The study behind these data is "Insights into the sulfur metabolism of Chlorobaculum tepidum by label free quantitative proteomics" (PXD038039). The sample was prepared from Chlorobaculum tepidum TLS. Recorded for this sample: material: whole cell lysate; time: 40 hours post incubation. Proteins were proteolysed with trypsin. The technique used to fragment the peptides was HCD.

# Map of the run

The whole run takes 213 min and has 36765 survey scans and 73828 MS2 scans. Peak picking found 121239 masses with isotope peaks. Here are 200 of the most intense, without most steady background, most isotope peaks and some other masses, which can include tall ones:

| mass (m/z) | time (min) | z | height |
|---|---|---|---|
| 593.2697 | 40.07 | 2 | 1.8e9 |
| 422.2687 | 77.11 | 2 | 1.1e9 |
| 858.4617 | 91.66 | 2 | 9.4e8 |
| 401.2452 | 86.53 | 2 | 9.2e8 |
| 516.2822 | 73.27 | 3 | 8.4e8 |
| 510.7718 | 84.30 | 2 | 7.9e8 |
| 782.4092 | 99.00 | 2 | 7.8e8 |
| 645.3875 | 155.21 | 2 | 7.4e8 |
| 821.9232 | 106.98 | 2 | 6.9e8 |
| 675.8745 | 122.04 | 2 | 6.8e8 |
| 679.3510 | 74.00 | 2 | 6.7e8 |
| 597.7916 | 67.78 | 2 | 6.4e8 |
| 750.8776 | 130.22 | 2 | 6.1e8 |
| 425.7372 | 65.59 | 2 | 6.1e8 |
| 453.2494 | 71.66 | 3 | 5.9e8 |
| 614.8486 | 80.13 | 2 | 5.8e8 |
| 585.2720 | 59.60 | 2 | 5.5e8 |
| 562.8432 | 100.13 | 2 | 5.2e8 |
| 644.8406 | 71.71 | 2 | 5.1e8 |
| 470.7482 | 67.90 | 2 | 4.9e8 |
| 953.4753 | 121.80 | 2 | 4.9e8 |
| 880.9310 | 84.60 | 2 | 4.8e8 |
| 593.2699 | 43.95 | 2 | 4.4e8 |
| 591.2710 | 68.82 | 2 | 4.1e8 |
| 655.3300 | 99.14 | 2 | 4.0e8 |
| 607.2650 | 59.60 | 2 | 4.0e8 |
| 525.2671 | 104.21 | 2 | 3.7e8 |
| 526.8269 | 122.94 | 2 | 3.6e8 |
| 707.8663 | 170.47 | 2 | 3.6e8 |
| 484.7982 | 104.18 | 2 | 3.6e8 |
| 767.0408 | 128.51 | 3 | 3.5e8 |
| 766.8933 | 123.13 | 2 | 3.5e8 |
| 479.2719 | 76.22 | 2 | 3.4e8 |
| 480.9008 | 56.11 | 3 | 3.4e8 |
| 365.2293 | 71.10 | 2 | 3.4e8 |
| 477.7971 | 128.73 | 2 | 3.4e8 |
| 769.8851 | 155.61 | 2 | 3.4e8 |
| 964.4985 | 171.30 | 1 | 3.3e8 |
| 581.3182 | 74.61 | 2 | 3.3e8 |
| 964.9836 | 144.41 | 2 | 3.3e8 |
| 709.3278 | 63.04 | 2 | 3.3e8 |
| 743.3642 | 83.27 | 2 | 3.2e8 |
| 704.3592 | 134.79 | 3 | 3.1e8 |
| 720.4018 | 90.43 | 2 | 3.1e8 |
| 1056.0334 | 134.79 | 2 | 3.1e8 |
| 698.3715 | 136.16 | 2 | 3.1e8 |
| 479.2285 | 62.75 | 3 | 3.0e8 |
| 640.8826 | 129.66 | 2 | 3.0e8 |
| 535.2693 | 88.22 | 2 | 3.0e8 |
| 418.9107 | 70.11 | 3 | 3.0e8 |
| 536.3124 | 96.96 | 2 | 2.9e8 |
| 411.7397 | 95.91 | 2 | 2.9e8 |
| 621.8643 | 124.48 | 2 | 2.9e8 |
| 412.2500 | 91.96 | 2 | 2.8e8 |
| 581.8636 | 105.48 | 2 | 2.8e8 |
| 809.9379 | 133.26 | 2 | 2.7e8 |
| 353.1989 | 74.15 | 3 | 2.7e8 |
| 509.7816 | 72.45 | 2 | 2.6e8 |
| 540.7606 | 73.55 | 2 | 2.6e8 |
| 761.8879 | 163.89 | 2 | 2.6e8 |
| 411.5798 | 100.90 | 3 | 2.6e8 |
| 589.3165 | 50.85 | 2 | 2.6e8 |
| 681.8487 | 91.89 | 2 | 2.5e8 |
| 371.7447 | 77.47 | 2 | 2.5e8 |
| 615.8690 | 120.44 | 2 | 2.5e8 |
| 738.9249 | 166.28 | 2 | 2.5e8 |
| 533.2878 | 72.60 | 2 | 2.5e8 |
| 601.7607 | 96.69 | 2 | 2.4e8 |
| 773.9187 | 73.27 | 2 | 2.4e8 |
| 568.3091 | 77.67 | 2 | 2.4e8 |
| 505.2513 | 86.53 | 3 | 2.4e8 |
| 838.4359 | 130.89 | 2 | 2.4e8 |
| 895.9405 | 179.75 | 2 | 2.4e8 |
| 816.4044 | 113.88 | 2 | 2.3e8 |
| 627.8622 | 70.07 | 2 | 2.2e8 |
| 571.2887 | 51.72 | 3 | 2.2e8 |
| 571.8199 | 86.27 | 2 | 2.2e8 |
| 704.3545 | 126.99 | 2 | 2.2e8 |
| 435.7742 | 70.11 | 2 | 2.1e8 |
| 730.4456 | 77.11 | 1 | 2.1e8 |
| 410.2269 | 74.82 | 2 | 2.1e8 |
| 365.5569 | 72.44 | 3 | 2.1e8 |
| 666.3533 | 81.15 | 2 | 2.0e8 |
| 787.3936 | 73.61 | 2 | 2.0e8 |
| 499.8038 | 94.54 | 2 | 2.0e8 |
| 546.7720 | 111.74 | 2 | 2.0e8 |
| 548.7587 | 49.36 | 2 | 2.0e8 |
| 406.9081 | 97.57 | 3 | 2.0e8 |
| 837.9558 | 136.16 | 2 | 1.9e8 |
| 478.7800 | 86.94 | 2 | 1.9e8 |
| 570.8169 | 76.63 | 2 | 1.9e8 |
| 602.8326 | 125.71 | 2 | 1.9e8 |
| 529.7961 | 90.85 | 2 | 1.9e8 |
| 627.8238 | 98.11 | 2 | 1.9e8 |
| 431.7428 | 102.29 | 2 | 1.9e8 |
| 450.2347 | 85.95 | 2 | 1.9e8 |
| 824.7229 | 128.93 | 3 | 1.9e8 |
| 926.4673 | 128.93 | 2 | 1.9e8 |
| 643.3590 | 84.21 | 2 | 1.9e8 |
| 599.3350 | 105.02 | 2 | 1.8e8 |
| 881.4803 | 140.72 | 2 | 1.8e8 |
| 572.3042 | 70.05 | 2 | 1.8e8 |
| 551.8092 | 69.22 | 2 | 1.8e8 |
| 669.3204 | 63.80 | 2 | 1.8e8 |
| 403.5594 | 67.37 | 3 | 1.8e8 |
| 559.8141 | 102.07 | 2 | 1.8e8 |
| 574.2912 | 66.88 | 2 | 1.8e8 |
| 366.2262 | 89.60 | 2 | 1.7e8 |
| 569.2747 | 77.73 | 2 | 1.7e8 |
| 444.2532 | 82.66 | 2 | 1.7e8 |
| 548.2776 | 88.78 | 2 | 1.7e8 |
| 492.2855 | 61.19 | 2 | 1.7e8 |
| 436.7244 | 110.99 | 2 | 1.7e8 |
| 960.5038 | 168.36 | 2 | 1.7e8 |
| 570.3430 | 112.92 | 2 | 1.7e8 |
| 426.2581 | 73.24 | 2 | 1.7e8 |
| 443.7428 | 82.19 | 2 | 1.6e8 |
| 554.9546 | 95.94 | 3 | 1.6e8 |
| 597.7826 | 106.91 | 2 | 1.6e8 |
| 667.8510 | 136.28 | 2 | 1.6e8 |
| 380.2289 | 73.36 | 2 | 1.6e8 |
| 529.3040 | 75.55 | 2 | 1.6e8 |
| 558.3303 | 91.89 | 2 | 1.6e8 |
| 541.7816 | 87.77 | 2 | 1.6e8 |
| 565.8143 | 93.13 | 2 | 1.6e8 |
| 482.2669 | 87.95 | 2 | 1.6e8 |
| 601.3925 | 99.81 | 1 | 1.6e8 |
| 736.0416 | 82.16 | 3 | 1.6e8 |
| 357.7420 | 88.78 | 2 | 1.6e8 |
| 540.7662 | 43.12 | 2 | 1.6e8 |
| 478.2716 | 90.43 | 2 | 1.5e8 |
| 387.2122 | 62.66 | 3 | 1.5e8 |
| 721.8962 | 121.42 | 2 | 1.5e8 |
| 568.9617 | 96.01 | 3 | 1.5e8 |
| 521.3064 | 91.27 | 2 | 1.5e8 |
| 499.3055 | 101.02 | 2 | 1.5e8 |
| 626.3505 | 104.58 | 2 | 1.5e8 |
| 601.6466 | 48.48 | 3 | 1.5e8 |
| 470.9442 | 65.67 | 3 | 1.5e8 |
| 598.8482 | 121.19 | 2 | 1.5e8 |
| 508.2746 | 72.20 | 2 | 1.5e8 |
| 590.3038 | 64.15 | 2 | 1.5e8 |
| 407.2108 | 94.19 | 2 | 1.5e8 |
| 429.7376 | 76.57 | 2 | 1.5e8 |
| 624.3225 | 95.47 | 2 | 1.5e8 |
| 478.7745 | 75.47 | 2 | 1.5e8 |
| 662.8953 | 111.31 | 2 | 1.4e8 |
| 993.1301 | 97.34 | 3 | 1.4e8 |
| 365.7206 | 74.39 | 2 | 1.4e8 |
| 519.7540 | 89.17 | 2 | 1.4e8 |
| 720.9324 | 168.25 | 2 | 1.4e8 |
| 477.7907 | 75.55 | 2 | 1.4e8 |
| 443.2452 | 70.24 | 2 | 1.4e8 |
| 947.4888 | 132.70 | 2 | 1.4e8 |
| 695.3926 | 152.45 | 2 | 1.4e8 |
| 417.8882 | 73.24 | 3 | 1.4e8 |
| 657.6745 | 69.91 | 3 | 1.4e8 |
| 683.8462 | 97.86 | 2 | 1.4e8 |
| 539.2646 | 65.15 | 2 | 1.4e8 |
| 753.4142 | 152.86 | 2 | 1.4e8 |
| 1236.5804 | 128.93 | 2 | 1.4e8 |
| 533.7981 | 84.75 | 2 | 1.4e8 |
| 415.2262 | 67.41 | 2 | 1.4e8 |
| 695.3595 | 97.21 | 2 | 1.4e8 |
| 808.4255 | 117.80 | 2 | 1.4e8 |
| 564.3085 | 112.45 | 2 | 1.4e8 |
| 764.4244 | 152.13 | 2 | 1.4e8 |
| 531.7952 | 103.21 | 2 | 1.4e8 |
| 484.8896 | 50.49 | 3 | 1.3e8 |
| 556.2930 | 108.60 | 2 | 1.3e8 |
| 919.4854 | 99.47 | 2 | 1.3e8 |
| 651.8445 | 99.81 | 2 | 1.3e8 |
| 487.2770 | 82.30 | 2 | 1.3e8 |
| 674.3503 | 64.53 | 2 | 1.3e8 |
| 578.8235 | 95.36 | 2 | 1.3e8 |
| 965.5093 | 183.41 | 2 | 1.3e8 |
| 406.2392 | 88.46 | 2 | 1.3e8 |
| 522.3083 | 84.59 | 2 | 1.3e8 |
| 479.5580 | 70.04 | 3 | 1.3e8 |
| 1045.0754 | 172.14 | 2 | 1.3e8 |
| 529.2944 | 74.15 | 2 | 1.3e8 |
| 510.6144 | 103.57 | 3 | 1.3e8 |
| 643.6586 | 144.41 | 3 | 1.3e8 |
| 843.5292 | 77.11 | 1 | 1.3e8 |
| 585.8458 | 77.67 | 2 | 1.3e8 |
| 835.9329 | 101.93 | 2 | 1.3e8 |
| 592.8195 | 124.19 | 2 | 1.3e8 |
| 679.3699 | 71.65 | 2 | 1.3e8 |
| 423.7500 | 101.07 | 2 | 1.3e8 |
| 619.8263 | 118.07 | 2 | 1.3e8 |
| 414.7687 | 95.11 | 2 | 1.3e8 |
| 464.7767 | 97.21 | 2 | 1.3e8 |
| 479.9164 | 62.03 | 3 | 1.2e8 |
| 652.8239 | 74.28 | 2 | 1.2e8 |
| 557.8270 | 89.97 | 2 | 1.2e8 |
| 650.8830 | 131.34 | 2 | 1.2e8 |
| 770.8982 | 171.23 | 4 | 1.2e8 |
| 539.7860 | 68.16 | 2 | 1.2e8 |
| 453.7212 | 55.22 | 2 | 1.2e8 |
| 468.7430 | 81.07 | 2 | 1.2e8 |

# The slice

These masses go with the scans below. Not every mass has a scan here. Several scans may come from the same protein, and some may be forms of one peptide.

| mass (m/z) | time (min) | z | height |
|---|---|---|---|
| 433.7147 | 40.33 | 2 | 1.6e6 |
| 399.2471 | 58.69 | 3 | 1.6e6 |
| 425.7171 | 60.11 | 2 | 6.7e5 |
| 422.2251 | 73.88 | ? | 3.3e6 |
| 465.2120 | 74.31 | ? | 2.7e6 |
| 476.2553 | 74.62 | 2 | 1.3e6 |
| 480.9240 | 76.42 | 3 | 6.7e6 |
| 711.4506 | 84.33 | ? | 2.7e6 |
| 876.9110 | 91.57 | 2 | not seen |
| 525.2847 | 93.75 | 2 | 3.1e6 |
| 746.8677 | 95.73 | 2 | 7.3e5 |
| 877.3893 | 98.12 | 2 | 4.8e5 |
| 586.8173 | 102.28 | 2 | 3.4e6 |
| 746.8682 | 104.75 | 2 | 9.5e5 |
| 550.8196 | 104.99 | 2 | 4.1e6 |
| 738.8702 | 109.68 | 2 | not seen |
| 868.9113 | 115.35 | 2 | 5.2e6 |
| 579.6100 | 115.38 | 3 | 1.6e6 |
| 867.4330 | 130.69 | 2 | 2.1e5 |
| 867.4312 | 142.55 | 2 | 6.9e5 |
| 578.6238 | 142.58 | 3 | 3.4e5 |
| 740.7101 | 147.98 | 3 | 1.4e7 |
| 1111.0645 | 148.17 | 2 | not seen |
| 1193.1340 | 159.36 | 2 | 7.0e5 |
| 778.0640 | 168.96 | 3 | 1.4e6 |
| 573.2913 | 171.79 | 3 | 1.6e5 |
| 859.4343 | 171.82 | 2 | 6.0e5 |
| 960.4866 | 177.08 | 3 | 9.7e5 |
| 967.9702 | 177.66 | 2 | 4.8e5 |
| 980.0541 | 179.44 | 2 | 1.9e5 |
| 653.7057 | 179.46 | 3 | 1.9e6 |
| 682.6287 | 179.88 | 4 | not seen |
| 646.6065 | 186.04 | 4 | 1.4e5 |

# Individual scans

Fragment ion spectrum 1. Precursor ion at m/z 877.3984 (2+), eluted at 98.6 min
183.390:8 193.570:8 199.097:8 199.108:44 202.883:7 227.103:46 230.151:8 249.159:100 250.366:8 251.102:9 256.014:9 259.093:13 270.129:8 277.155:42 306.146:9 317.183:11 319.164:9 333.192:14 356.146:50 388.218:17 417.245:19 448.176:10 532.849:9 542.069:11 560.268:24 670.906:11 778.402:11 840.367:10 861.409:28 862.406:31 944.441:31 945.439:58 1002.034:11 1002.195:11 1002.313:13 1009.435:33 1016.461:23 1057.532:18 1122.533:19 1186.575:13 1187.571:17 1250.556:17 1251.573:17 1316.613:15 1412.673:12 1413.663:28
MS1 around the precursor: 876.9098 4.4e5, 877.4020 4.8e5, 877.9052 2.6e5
Top hit: YLPEEIM[+15.9949]SN[+0.9840]QDLER
Confidence in the match: 45%
Not ruled out: YLPEEIM[+15.9949]SNQ[+0.9840]DLER [20%]
From: Beta-ketoacyl-[acyl-carrier-protein] synthase III (fabH, Q8KAP2), if the peptide is right
Annotation (top candidate): 249.159 -> a2+, 277.155 -> b2+, 356.146 -> int. PEE, 417.245 -> y3+, 862.406 -> y7+, 945.439 -> y8-CH4SO+, 1009.435 -> y8+, 1122.533 -> y9+, 1187.571 -> y10-CH4SO+, 1251.573 -> y10+, 1316.613 -> y11-CH4SO+, 1413.663 -> y12-CH4SO+

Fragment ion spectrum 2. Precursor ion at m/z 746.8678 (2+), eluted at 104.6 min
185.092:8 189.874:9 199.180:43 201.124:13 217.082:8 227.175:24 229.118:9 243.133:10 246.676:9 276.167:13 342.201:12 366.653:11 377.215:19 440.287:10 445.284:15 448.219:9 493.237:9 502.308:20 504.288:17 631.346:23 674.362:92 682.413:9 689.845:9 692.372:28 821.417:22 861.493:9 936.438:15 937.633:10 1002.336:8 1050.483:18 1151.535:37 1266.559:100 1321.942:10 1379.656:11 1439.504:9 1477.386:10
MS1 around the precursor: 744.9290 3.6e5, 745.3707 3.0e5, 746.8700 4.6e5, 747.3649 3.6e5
Top hit: ILDTNDEW[+15.9949]ITTR
Confidence in the match: 75%
From: Beta-ketoacyl-[acyl-carrier-protein] synthase III (fabH, Q8KAP2), if the peptide is right
Annotation: 199.180 -> a2+, 201.124 -> int. LD-CO, 217.082 -> int. DT, 227.175 -> b2+, 229.118 -> int. LD, 276.167 -> y2+, 342.201 -> b3+, 377.215 -> y3+, 674.362 -> y5-H2O+, 692.372 -> y5+, 821.417 -> y6+, 936.438 -> y7+, 1050.483 -> y8+, 1151.535 -> y9+, 1266.559 -> y10+, 1379.656 -> y11+

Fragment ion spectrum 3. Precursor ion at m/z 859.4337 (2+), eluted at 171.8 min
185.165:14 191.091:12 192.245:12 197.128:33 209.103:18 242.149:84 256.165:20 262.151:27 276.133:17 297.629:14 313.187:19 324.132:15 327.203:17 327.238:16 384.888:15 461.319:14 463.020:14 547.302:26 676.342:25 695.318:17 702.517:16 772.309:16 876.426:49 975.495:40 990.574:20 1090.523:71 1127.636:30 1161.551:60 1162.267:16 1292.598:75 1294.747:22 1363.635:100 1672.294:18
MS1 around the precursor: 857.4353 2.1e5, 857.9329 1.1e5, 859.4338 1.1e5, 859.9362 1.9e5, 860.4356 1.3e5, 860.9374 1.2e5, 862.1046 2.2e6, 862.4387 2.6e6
Top hit: AAVIAMADVAEEIMQR
Confidence in the match: 99%
From: Beta-ketoacyl-[acyl-carrier-protein] synthase III (fabH, Q8KAP2)
Annotation: 242.149 -> b3+, 547.302 -> y4+, 676.342 -> y5+, 876.426 -> y7+, 975.495 -> y8+, 1090.523 -> y9+, 1161.551 -> y10+, 1292.598 -> y11+, 1363.635 -> y12+

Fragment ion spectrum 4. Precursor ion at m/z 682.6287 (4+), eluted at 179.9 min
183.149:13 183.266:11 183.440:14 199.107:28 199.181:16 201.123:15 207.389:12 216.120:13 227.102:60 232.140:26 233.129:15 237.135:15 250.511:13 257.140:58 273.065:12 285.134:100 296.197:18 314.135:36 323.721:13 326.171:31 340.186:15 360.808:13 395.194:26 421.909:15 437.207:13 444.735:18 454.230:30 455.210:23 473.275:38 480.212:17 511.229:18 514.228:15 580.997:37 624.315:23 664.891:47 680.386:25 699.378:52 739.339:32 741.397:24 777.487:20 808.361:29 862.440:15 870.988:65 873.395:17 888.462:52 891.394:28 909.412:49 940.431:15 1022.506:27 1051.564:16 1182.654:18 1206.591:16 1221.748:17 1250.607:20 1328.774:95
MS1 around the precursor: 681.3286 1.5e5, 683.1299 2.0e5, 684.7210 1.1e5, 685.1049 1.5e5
Top hit: ASM[+15.9949]KPPLFVPESVPAFHVLELFKK
Confidence in the match: 60%
From: CBS domain protein (CT2000, Q8KAZ8), if the peptide is right
Annotation: 314.135 -> int. PES, 326.171 -> int. VPE, 444.735 -> b8++, 514.228 -> b5-NH3+, 580.997 -> y15+++, 664.891 -> y11++, 741.397 -> b7+, 777.487 -> y6+, 870.988 -> y15++, 888.462 -> b8+, 1328.774 -> y11+

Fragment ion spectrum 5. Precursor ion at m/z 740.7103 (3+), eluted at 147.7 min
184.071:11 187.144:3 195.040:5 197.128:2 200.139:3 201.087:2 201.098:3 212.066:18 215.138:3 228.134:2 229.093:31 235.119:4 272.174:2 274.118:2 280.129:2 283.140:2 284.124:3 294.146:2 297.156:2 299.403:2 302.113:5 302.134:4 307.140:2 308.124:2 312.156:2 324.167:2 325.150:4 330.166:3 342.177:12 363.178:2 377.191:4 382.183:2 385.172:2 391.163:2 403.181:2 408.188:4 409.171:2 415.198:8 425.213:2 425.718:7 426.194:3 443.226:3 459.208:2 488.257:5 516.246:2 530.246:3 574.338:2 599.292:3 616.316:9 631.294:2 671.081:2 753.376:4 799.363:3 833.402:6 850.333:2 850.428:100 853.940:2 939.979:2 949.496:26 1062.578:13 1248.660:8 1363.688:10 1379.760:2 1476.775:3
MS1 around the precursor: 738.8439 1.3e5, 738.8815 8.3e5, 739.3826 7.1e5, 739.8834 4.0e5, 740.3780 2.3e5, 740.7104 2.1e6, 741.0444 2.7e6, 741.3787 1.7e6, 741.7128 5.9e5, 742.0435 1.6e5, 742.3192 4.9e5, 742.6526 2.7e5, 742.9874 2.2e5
Top hit: NNLTAETIDWLVPHQANQR
Confidence in the match: 99%
From: Beta-ketoacyl-[acyl-carrier-protein] synthase III (fabH, Q8KAP2)
Annotation: 187.144 -> int. LT-CO, 197.128 -> int. VP, 200.139 -> int. NL-CO, 201.087 -> int. AE, 201.098 -> a2+, 212.066 -> b2-NH3+, 215.138 -> int. LT, 228.134 -> int. NL, 229.093 -> b2+, 235.119 -> int. PH, 274.118 -> int. DW-CO, 284.124 -> int. TAE-H2O, 302.113 -> int. DW, 302.134 -> int. TAE, 312.156 -> int. TID-H2O, 324.167 -> b3-H2O+, 325.150 -> b3-NH3+, 330.166 -> int. TID, 342.177 -> b3+, 363.178 -> int. PHQ, 377.191 -> y6++, 403.181 -> int. TAET, 415.198 -> int. IDW, 425.213 -> b4-H2O+, 425.718 -> y7++, 426.194 -> b4-NH3+, 443.226 -> b4+, 459.208 -> int. ETID, 488.257 -> y4+, 516.246 -> int. TIDW, 599.292 -> y5-NH3+, 616.316 -> y5+, 753.376 -> y6+, 833.402 -> y7-NH3+, 850.428 -> y7+, 853.940 -> y14++, 939.979 -> y16++, 949.496 -> y8+, 1062.578 -> y9+, 1248.660 -> y10+, 1363.688 -> y11+, 1476.775 -> y12+

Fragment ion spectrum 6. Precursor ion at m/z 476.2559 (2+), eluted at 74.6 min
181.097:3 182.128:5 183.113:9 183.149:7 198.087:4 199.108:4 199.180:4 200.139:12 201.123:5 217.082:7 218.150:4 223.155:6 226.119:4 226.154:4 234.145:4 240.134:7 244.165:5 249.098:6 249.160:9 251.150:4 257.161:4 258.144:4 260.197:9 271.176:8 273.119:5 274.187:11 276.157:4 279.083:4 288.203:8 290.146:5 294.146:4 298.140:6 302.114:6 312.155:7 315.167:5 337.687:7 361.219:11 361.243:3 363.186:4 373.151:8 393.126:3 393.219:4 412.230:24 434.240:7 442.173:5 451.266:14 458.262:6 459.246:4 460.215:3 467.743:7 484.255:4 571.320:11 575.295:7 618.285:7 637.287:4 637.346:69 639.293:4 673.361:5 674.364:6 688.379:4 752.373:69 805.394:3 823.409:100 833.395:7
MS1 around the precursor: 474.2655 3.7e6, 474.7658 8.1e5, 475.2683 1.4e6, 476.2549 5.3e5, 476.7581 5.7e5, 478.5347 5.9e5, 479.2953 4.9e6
Top hit: KADWYIR
Confidence in the match: 99%
From: Internalin-related protein (CT0836, Q8KE54)
Annotation: 182.128 -> b2-H2O+, 183.113 -> b2-NH3+, 200.139 -> b2+, 271.176 -> y2-NH3+, 288.203 -> y2+, 298.140 -> b3-NH3+, 302.114 -> int. DW, 315.167 -> b3+, 373.151 -> int. ADW, 434.240 -> y3-NH3+, 451.266 -> y3+, 467.743 -> precursor-NH3++, 637.346 -> y4+, 752.373 -> y5+, 805.394 -> y6-H2O+, 823.409 -> y6+

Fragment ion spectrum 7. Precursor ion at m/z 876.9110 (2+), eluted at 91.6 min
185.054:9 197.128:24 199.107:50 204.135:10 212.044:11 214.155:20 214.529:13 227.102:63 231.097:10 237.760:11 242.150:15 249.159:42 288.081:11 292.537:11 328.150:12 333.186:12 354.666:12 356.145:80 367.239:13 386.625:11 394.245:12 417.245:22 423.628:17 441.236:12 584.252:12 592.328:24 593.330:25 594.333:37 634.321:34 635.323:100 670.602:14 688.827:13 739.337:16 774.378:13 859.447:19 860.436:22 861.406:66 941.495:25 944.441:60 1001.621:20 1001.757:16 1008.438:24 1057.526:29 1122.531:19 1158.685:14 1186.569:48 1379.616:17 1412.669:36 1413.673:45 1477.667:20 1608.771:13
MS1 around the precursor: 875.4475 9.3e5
Top hit: YLPEEIM[+15.9949]SNQDLER
Confidence in the match: 90%
From: Beta-ketoacyl-[acyl-carrier-protein] synthase III (fabH, Q8KAP2)
Annotation: 249.159 -> a2+, 417.245 -> y3+, 774.378 -> y6+, 861.406 -> y7+, 944.441 -> y8-CH4SO+, 1008.438 -> y8+, 1057.526 -> y9-CH4SO+, 1186.569 -> y10-CH4SO+, 1379.616 -> y11+, 1412.669 -> y12-CH4SO+, 1413.673 -> y12-CH4SO+ M+1

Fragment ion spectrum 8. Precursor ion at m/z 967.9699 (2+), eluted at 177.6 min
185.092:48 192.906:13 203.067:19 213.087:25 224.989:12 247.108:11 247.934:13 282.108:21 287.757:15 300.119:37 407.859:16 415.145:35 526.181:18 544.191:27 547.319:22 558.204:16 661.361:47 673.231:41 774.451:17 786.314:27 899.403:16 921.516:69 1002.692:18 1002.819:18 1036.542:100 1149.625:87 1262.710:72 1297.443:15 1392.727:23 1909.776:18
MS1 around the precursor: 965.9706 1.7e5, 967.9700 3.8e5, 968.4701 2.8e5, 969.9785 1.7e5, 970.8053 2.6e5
Top hit: DPSDEELLDFLNATSLR
Confidence in the match: 99%
From: Internalin-related protein (CT0836, Q8KE54)
Annotation: 185.092 -> a2+, 203.067 -> int. SD, 213.087 -> b2+, 282.108 -> b3-H2O+, 300.119 -> b3+, 415.145 -> b4+, 526.181 -> b5-H2O+, 544.191 -> b5+, 547.319 -> y5+, 558.204 -> int. PSDEE, 661.361 -> y6+, 673.231 -> b6+, 774.451 -> y7+, 786.314 -> b7+, 899.403 -> b8+, 921.516 -> y8+, 1036.542 -> y9+, 1149.625 -> y10+, 1262.710 -> y11+

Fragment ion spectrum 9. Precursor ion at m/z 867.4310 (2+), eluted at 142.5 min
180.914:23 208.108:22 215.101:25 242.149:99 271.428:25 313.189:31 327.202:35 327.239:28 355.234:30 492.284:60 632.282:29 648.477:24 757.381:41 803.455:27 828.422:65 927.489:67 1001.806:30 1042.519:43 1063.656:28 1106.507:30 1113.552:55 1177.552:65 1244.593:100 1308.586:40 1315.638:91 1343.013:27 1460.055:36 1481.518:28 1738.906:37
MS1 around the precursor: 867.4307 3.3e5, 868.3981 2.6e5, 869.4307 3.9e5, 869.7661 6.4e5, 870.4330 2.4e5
Against scan 3, this peptide measures about 15.99 Da heavier. The peaks in common include that scan's b3+. Shifted by that mass: that scan's y9+ to 1106.507, y10+ to 1177.552, y11+ to 1308.586.
Top hit: AAVIAMADVAEEIM[+15.9949]QR
Confidence in the match: 90%
From: Beta-ketoacyl-[acyl-carrier-protein] synthase III (fabH, Q8KAP2)
Annotation: 242.149 -> b3+, 327.239 -> a4+, 355.234 -> b4+, 757.381 -> y6-CH4SO+, 828.422 -> y7-CH4SO+, 927.489 -> y8-CH4SO+, 1042.519 -> b11+, 1106.507 -> y9+, 1113.552 -> y10-CH4SO+, 1177.552 -> y10+, 1244.593 -> y11-CH4SO+, 1308.586 -> y11+

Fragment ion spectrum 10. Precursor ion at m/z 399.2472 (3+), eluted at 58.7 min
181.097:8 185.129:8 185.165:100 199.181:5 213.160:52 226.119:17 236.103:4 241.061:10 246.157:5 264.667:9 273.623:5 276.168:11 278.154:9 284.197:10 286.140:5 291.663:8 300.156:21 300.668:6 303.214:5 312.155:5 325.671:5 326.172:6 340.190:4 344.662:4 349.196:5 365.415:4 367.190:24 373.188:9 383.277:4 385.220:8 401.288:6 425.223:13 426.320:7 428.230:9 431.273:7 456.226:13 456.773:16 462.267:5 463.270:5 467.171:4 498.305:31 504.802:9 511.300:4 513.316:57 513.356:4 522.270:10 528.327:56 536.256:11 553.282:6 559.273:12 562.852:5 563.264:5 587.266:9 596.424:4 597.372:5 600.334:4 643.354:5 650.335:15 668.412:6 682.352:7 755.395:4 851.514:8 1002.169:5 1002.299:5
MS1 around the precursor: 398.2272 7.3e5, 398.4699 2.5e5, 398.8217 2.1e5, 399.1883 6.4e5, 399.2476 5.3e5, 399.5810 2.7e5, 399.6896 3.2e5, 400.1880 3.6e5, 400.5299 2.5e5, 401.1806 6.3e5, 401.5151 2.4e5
Top hit: AVLLRDPQKR
Confidence in the match: 99%
From: Internalin-related protein (CT0836, Q8KE54)
Annotation: 264.667 -> y4++, 284.197 -> b3+, 303.214 -> y2+, 383.277 -> int. LLR, 385.220 -> int. LRD, 431.273 -> y3+, 456.773 -> y7++, 498.305 -> int. LLRD, 504.802 -> y8-NH3++, 511.300 -> y4-NH3+, 513.316 -> y8++, 528.327 -> y4+, 562.852 -> y9++, 643.354 -> y5+, 668.412 -> b6+

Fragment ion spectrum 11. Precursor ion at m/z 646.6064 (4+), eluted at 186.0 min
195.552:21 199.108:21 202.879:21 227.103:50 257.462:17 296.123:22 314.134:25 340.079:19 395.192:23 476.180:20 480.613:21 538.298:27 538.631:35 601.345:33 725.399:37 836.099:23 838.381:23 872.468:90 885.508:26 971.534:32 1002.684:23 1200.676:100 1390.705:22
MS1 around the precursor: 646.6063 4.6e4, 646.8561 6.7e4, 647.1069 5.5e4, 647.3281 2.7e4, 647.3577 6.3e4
Top hit: ASMKPPLFVPESVPAFHVLELFK
Confidence in the match: 60%
From: CBS domain protein (CT2000, Q8KAZ8), if the peptide is right
Annotation: 199.108 -> int. PE-CO, 227.103 -> int. PE, 296.123 -> int. PES-H2O, 314.134 -> int. PES, 538.298 -> y14+++, 538.631 -> y14+++ M+1, 725.399 -> b7+, 872.468 -> b8+, 971.534 -> b9+, 1200.676 -> y10+

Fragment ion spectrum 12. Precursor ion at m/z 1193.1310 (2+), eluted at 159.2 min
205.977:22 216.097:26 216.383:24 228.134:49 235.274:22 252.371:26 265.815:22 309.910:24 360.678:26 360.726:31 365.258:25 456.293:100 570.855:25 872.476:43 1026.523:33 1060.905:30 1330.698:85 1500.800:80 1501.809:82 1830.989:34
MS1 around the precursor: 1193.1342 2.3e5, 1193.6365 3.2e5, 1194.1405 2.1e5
Top hit: NLTNLSELGINSTGVSSLEPLAR
Confidence in the match: 60%
From: Internalin-related protein (CT0836, Q8KE54), if the peptide is right
Annotation: 216.097 -> int. TN, 228.134 -> b2+, 456.293 -> y4+, 872.476 -> y8+, 1330.698 -> y13+, 1500.800 -> y15+, 1501.809 -> y15+ M+1

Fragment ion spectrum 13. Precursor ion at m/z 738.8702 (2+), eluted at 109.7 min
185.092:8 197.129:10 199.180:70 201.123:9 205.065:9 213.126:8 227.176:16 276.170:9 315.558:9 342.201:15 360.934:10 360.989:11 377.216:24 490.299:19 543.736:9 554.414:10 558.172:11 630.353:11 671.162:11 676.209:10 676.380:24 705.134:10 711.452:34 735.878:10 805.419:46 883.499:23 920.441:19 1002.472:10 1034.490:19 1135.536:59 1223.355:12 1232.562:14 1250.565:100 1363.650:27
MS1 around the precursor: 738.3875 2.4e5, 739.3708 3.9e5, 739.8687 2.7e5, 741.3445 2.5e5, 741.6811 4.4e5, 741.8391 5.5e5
Top hit: ILDTNDEWITTR
Confidence in the match: 99%
From: Beta-ketoacyl-[acyl-carrier-protein] synthase III (fabH, Q8KAP2)
Annotation: 199.180 -> a2+, 227.176 -> b2+, 276.170 -> y2+, 342.201 -> b3+, 377.216 -> y3+, 490.299 -> y4+, 676.380 -> y5+, 805.419 -> y6+, 920.441 -> y7+, 1034.490 -> y8+, 1135.536 -> y9+, 1232.562 -> y10-H2O+, 1250.565 -> y10+, 1363.650 -> y11+

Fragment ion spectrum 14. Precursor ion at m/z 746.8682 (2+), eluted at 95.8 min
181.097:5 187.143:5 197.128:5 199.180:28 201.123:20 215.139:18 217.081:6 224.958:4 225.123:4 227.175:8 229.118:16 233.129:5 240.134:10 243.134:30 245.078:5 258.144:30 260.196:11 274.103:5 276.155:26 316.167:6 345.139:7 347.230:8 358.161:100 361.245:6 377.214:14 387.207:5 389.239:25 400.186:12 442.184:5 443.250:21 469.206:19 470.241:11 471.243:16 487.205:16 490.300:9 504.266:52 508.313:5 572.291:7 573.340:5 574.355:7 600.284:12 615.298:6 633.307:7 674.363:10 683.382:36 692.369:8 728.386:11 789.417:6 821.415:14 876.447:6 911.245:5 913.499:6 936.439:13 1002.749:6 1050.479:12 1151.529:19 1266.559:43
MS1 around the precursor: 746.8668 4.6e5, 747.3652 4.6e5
Against scan 13, the neutral mass is about 16.00 Da heavier. Recurring here: that scan's b2+, y3+ and y4+. Moved by the same mass: scan 13's y5+ to 692.369, y6+ to 821.415, y7+ to 936.439, y8+ to 1050.479, y9+ to 1151.529.
Top hit: ILDTNDEW[+15.9949]ITTR
Confidence in the match: 90%
From: Beta-ketoacyl-[acyl-carrier-protein] synthase III (fabH, Q8KAP2)
Annotation: 199.180 -> a2+, 227.175 -> b2+, 377.214 -> y3+, 443.250 -> b4+, 490.300 -> y4+, 674.363 -> y5-H2O+, 692.369 -> y5+, 821.415 -> y6+, 936.439 -> y7+, 1050.479 -> y8+, 1151.529 -> y9+, 1266.559 -> y10+

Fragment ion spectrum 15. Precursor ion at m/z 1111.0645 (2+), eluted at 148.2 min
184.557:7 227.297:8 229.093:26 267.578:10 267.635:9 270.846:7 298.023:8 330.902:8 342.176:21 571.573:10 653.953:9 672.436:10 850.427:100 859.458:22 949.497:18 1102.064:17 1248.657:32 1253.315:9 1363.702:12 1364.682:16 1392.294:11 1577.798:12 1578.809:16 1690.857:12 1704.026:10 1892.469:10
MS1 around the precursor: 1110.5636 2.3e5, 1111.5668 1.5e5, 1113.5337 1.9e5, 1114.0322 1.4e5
Top hit: NNLTAETIDWLVPHQANQR via the M+1 peak
Confidence in the match: 90%
From: Beta-ketoacyl-[acyl-carrier-protein] synthase III (fabH, Q8KAP2)
Annotation: 229.093 -> b2+, 342.176 -> b3+, 850.427 -> y7+, 949.497 -> y8+, 1248.657 -> y10+

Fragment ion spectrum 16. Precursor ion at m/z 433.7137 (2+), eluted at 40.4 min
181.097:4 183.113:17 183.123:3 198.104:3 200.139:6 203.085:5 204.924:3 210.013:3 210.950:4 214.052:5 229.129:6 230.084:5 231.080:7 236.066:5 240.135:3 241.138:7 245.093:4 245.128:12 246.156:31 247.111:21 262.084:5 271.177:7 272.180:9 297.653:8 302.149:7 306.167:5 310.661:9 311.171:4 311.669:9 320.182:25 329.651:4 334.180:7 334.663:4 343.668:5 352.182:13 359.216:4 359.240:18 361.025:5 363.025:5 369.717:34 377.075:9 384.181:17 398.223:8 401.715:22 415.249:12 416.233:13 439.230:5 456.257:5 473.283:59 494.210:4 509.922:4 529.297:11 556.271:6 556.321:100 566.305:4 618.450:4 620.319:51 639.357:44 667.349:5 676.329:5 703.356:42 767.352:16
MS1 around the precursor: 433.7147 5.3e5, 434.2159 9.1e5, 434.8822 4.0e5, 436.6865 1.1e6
Top hit: VM[+15.9949]M[+15.9949]NIAR
Confidence in the match: 99%
From: Beta-ketoacyl-[acyl-carrier-protein] synthase III (fabH, Q8KAP2)
Annotation: 183.113 -> b2-CH4SO+, 229.129 -> y2-NH3+, 246.156 -> y2+, 247.111 -> b2+, 302.149 -> y5-NH3++, 310.661 -> y5++, 352.182 -> y6-CH4SO++, 359.240 -> y3+, 384.181 -> y6++, 401.715 -> precursor-CH4SO++, 456.257 -> y4-NH3+, 473.283 -> y4+, 556.321 -> y5-CH4SO+, 620.319 -> y5+, 703.356 -> y6-CH4SO+, 767.352 -> y6+

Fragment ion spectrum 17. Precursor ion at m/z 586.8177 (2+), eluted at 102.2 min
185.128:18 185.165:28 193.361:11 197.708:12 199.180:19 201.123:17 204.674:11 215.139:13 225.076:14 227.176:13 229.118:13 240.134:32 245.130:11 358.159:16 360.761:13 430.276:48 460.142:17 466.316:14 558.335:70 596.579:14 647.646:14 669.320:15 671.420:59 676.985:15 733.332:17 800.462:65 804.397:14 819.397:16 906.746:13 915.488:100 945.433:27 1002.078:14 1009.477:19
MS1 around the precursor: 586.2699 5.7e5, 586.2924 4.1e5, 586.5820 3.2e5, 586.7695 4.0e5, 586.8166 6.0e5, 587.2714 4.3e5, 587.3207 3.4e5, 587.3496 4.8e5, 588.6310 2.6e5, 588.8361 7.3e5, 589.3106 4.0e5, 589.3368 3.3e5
Top hit: GSLDELQGVVR
Confidence in the match: 99%
From: CBS domain protein (CT2000, Q8KAZ8)
Annotation: 201.123 -> int. SL, 229.118 -> int. LD, 240.134 -> b3-H2O+, 358.159 -> int. LDE, 430.276 -> y4+, 558.335 -> y5+, 671.420 -> y6+, 800.462 -> y7+, 915.488 -> y8+

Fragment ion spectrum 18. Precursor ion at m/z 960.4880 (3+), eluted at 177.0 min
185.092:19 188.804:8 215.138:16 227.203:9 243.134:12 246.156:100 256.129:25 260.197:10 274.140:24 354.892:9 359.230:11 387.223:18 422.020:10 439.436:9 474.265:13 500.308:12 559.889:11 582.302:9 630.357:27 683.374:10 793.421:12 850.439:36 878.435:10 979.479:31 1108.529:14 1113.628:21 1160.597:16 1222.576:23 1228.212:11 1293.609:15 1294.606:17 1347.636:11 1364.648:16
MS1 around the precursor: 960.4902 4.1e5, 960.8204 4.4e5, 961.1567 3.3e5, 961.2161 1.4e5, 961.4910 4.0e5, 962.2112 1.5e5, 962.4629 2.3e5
Top hit: TTAILFGDGAGGVILEAANEEGYGVLDAR
Confidence in the match: 99%
From: Beta-ketoacyl-[acyl-carrier-protein] synthase III (fabH, Q8KAP2)
Annotation: 185.092 -> b2-H2O+, 215.138 -> int. LE-CO, 243.134 -> int. LE, 246.156 -> y2+, 256.129 -> b3-H2O+, 274.140 -> b3+, 359.230 -> a4+, 387.223 -> b4+, 474.265 -> y4+, 500.308 -> b5+, 630.357 -> y6+, 793.421 -> y7+, 850.439 -> y8+, 979.479 -> y9+, 1108.529 -> y10+, 1160.597 -> b13+, 1222.576 -> y11+, 1293.609 -> y12+, 1294.606 -> y12+ M+1, 1364.648 -> y13+

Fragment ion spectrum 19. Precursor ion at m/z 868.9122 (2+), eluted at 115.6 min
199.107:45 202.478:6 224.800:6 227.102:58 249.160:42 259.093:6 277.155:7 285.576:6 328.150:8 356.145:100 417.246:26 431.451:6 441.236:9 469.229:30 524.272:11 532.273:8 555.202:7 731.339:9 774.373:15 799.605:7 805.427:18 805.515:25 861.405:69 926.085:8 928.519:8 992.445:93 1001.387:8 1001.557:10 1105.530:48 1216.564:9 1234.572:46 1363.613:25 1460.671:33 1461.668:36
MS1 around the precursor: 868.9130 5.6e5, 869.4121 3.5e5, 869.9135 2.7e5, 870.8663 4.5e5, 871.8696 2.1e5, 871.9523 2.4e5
Compared with scan 7, the neutral mass is about 16.00 Da lighter. Shared peaks include that scan's y3+, y6+ and y7+. Moved by the same mass: scan 7's y8+ to 992.445, y11+ to 1363.613.
Top hit: YLPEEIMSNQDLER
Confidence in the match: 99%
From: Beta-ketoacyl-[acyl-carrier-protein] synthase III (fabH, Q8KAP2)
Annotation: 199.107 -> int. PE-CO, 227.102 -> int. PE, 249.160 -> a2+, 259.093 -> int. EE, 277.155 -> b2+, 356.145 -> int. PEE, 417.246 -> y3+, 469.229 -> int. LPEE, 532.273 -> y4+, 774.373 -> y6+, 861.405 -> y7+, 992.445 -> y8+, 1105.530 -> y9+, 1216.564 -> y10-H2O+, 1234.572 -> y10+, 1363.613 -> y11+, 1460.671 -> y12+, 1461.668 -> y12+ M+1

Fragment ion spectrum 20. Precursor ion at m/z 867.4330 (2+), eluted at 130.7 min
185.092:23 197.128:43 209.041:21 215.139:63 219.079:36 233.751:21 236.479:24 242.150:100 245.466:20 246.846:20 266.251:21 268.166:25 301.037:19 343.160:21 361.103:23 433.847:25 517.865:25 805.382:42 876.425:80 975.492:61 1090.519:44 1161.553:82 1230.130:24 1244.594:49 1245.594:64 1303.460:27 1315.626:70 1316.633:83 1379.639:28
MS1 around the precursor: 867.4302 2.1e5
Relative to scan 3, the neutral mass is about 16.00 Da heavier. The peaks in common include scan 3's b3+, y7+, y8+, y9+ and y10+. Shifted by that mass: scan 3's y12+ to 1379.639.
Top hit: AAVIAM[+15.9949]ADVAEEIMQR
Confidence in the match: 90%
From: Beta-ketoacyl-[acyl-carrier-protein] synthase III (fabH, Q8KAP2)
Annotation: 242.150 -> b3+, 805.382 -> y6+, 876.425 -> y7+, 975.492 -> y8+, 1090.519 -> y9+, 1161.553 -> y10+, 1244.594 -> y11-CH4SO+, 1245.594 -> y11-CH4SO+ M+1, 1315.626 -> y12-CH4SO+, 1316.633 -> y12-CH4SO+ M+1, 1379.639 -> y12+

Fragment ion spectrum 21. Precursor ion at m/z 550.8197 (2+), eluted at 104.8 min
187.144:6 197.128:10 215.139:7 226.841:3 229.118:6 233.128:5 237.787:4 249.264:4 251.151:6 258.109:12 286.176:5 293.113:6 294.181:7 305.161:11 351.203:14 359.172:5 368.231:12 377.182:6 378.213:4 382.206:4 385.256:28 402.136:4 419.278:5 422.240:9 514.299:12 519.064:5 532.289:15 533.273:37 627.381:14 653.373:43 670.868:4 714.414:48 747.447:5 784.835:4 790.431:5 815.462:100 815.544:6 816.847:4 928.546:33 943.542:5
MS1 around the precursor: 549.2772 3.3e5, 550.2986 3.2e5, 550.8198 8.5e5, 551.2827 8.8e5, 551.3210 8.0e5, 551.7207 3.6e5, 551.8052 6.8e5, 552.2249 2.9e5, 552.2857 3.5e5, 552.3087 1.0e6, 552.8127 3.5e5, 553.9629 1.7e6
Top hit: TAITSLEPLR
Confidence in the match: 99%
From: Internalin-related protein (CT0836, Q8KE54)
Annotation: 187.144 -> int. IT-CO, 197.128 -> int. IT-H2O, 215.139 -> int. IT, 286.176 -> b3+, 368.231 -> y3-NH3+, 385.256 -> y3+, 514.299 -> y4+, 627.381 -> y5+, 714.414 -> y6+, 815.462 -> y7+, 928.546 -> y8+

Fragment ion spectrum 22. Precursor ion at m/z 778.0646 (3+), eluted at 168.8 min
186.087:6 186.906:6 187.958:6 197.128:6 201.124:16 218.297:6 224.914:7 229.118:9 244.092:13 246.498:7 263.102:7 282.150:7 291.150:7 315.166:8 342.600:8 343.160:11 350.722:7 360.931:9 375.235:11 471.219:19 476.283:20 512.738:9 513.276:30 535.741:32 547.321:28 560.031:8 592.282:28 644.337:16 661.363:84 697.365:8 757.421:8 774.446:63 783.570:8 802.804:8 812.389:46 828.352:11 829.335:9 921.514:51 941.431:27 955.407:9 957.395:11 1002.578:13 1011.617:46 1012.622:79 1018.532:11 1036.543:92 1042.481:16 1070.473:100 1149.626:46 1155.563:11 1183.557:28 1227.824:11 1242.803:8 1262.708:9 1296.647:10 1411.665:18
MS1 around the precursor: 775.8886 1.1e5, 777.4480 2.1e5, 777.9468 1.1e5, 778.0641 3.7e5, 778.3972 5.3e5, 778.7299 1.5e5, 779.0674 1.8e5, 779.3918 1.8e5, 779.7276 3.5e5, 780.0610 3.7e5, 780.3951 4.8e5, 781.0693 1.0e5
Relative to scan 8, the neutral mass is about 397.25 Da heavier. Recurring here: scan 8's y5+, y6+, y7+, y8+, y9+, y10+ and y11+. Moved by the same mass: that scan's b3+ to 697.365 (b6+ here), b4+ to 812.389 (b7+ here), b5+ to 941.431 (b8+ here), b6+ to 1070.473 (b9+ here), b7+ to 1183.557 (b10+ here).
Top hit: IQRDPSDEELLDFLNATSLR
Confidence in the match: 99%
From: Internalin-related protein (CT0836, Q8KE54)
Annotation: 186.087 -> int. NA, 201.124 -> int. SL, 229.118 -> int. LD, 263.102 -> int. DF, 375.235 -> y3+, 471.219 -> b8++, 476.283 -> y4+, 513.276 -> b4+, 535.741 -> b9++, 547.321 -> y5+, 592.282 -> b10++, 644.337 -> y6-NH3+, 661.363 -> y6+, 697.365 -> b6+, 757.421 -> y7-NH3+, 774.446 -> y7+, 812.389 -> b7+, 921.514 -> y8+, 941.431 -> b8+, 1018.532 -> y9-H2O+, 1036.543 -> y9+, 1042.481 -> a9+, 1070.473 -> b9+, 1149.626 -> y10+, 1155.563 -> a10+, 1183.557 -> b10+, 1262.708 -> y11+, 1296.647 -> b11+, 1411.665 -> b12+

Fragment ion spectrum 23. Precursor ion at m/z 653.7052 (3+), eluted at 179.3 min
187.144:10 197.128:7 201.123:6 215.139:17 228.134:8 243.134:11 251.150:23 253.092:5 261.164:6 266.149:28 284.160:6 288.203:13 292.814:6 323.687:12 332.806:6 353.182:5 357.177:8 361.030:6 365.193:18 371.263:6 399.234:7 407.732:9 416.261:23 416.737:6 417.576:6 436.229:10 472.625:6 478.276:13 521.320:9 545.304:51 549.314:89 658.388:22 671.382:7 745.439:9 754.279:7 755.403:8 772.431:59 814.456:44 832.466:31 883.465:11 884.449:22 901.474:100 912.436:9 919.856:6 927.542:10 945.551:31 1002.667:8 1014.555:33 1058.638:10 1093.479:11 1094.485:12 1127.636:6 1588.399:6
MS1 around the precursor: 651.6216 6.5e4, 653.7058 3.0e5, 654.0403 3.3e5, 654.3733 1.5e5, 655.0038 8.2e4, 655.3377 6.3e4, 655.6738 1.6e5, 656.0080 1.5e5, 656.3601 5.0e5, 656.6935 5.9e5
Top hit: IHNLAPVSLLENLEQLR
Confidence in the match: 99%
From: Internalin-related protein (CT0836, Q8KE54)
Annotation: 197.128 -> int. PV, 201.123 -> int. SL, 215.139 -> int. LE-CO, 228.134 -> int. NL, 243.134 -> int. LE, 251.150 -> b2+, 266.149 -> int. PVS-H2O, 284.160 -> int. PVS, 288.203 -> y2+, 323.687 -> b6++, 357.177 -> int. LEN, 365.193 -> b3+, 399.234 -> y3-NH3+, 407.732 -> b8-H2O++, 416.261 -> y3+, 416.737 -> b8++, 436.229 -> int. HNLA, 478.276 -> b4+, 521.320 -> a5+, 545.304 -> y4+, 549.314 -> b5+, 658.388 -> y5+, 745.439 -> b7+, 755.403 -> y6-NH3+, 772.431 -> y6+, 814.456 -> b8-H2O+, 832.466 -> b8+, 883.465 -> y7-H2O+, 884.449 -> y7-NH3+, 901.474 -> y7+, 927.542 -> b9-H2O+, 945.551 -> b9+, 1014.555 -> y8+, 1058.638 -> b10+, 1127.636 -> y9+

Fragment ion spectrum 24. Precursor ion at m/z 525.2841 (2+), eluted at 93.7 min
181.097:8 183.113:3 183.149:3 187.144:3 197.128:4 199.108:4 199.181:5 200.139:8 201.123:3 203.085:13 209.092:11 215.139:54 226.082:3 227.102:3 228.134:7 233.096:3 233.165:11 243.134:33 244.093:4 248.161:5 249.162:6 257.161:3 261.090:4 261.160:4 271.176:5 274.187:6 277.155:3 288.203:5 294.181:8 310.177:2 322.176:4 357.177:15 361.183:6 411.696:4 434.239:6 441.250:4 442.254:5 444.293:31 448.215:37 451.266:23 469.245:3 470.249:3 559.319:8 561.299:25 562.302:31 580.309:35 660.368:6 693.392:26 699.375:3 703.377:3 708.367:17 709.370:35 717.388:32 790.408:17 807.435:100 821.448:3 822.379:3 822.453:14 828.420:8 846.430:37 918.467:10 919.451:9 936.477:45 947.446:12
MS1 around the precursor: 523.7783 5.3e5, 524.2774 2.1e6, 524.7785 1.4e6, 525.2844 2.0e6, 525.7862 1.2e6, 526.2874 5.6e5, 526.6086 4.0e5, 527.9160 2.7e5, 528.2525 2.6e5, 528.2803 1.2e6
Top hit: LENLEYLR
Confidence in the match: 99%
From: Internalin-related protein (CT0836, Q8KE54)
Annotation: 200.139 -> int. NL-CO, 215.139 -> a2+, 226.082 -> int. EN-H2O, 228.134 -> int. NL, 243.134 -> b2+, 244.093 -> int. EN, 249.162 -> int. YL-CO, 271.176 -> y2-NH3+, 277.155 -> int. YL, 288.203 -> y2+, 357.177 -> b3+, 434.239 -> y3-NH3+, 451.266 -> y3+, 562.302 -> y4-H2O+, 580.309 -> y4+, 693.392 -> y5+, 790.408 -> y6-NH3+, 807.435 -> y6+, 918.467 -> y7-H2O+, 919.451 -> y7-NH3+, 936.477 -> y7+
Another precursor seems to contribute: EPIFLSGER [z=2] - 227.102 -> b2+, 361.183 -> y3+, 448.215 -> y4+, 561.299 -> y5+, 708.367 -> y6+, 821.448 -> y7+

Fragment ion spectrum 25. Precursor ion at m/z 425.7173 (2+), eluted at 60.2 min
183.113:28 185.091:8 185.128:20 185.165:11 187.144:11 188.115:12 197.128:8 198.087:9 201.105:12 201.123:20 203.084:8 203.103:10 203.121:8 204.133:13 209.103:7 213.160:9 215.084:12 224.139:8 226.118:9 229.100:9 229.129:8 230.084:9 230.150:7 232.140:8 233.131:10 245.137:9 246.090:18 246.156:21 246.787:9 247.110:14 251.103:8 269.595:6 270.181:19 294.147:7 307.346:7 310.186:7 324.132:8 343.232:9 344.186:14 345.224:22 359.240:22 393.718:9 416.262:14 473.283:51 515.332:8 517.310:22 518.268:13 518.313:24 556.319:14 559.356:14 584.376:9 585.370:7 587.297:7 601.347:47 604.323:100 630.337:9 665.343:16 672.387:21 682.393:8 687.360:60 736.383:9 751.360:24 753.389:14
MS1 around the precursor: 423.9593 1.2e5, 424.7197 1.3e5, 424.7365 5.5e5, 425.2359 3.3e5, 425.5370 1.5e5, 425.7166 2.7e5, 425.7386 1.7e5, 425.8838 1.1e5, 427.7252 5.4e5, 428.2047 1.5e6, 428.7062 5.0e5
Relative to scan 16, the neutral mass is about 15.99 Da lighter. The peaks in common include that scan's b2+, y2+, y3+ and y4+. Shifted by that mass: scan 16's y5+ to 604.323, y6+ to 751.360.
Top hit: VM[+15.9949]MNIAR
Confidence in the match: 99%
From: Beta-ketoacyl-[acyl-carrier-protein] synthase III (fabH, Q8KAP2)
Annotation: 183.113 -> b2-CH4SO+, 229.100 -> b2-H2O+, 229.129 -> y2-NH3+, 246.156 -> y2+, 247.110 -> b2+, 359.240 -> y3+, 393.718 -> precursor-CH4SO++, 473.283 -> y4+, 587.297 -> y5-NH3+, 604.323 -> y5+, 687.360 -> y6-CH4SO+, 751.360 -> y6+

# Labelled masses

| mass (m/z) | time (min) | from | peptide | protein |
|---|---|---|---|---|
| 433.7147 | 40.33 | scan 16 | VM[+15.9949]M[+15.9949]NIAR | fabH |
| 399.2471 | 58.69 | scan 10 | AVLLRDPQKR | Internalin-related protein (Q8KE54) |
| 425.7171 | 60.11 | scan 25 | VM[+15.9949]MNIAR | fabH |
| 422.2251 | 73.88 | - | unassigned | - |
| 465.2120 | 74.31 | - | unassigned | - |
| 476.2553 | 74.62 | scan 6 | KADWYIR | Internalin-related protein (Q8KE54) |
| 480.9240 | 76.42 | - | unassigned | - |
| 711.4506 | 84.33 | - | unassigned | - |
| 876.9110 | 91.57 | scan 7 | YLPEEIM[+15.9949]SNQDLER | fabH |
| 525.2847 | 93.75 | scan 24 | LENLEYLR | Internalin-related protein (Q8KE54) |
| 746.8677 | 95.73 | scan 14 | ILDTNDEW[+15.9949]ITTR | fabH |
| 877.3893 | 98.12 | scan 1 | YLPEEIM[+15.9949]SN[+0.9840]QDLER (only a guess) | fabH, if the peptide is right |
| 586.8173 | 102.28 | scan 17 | GSLDELQGVVR | CBS domain protein (Q8KAZ8) |
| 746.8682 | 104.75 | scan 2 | ILDTNDEW[+15.9949]ITTR (uncertain) | fabH, if the peptide is right |
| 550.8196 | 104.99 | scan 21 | TAITSLEPLR | Internalin-related protein (Q8KE54) |
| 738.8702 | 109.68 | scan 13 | ILDTNDEWITTR | fabH |
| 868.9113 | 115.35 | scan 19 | YLPEEIMSNQDLER | fabH |
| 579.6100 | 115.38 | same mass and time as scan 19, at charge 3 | YLPEEIMSNQDLER | fabH |
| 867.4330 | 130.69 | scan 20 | AAVIAM[+15.9949]ADVAEEIMQR | fabH |
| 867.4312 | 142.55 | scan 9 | AAVIAMADVAEEIM[+15.9949]QR | fabH |
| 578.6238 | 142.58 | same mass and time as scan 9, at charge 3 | AAVIAMADVAEEIM[+15.9949]QR | fabH |
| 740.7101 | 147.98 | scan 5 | NNLTAETIDWLVPHQANQR | fabH |
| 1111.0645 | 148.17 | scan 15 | NNLTAETIDWLVPHQANQR via the M+1 peak | fabH |
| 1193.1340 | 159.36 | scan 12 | NLTNLSELGINSTGVSSLEPLAR (uncertain) | Internalin-related protein (Q8KE54), if the peptide is right |
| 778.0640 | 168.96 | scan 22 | IQRDPSDEELLDFLNATSLR | Internalin-related protein (Q8KE54) |
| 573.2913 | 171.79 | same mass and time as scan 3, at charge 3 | AAVIAMADVAEEIMQR | fabH |
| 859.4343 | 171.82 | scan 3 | AAVIAMADVAEEIMQR | fabH |
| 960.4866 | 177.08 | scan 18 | TTAILFGDGAGGVILEAANEEGYGVLDAR | fabH |
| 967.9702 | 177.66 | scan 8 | DPSDEELLDFLNATSLR | Internalin-related protein (Q8KE54) |
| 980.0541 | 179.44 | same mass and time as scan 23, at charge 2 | IHNLAPVSLLENLEQLR | Internalin-related protein (Q8KE54) |
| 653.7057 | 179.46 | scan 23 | IHNLAPVSLLENLEQLR | Internalin-related protein (Q8KE54) |
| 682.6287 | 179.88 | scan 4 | ASM[+15.9949]KPPLFVPESVPAFHVLELFKK (uncertain) | CBS domain protein (Q8KAZ8), if the peptide is right |
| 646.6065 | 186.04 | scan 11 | ASMKPPLFVPESVPAFHVLELFK (uncertain) | CBS domain protein (Q8KAZ8), if the peptide is right |

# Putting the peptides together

- Scans 3, 5, 7, 9, 13, 14, 15, 16, 18, 19, 20 and 25: 6 peptides of Beta-ketoacyl-[acyl-carrier-protein] synthase III (fabH, Q8KAP2). These scans cover residues 11-36, 153-181, 226-260 and 276-282 of its 329 residues. Scans 1 and 2 may belong here too.
- Scans 6, 8, 10, 21, 22, 23 and 24: 7 peptides of Internalin-related protein (CT0836, Q8KE54). These scans cover residues 53-59, 104-113, 134-153, 159-175, 300-307 and 311-320 of its 402 residues. Scan 12 may belong here too.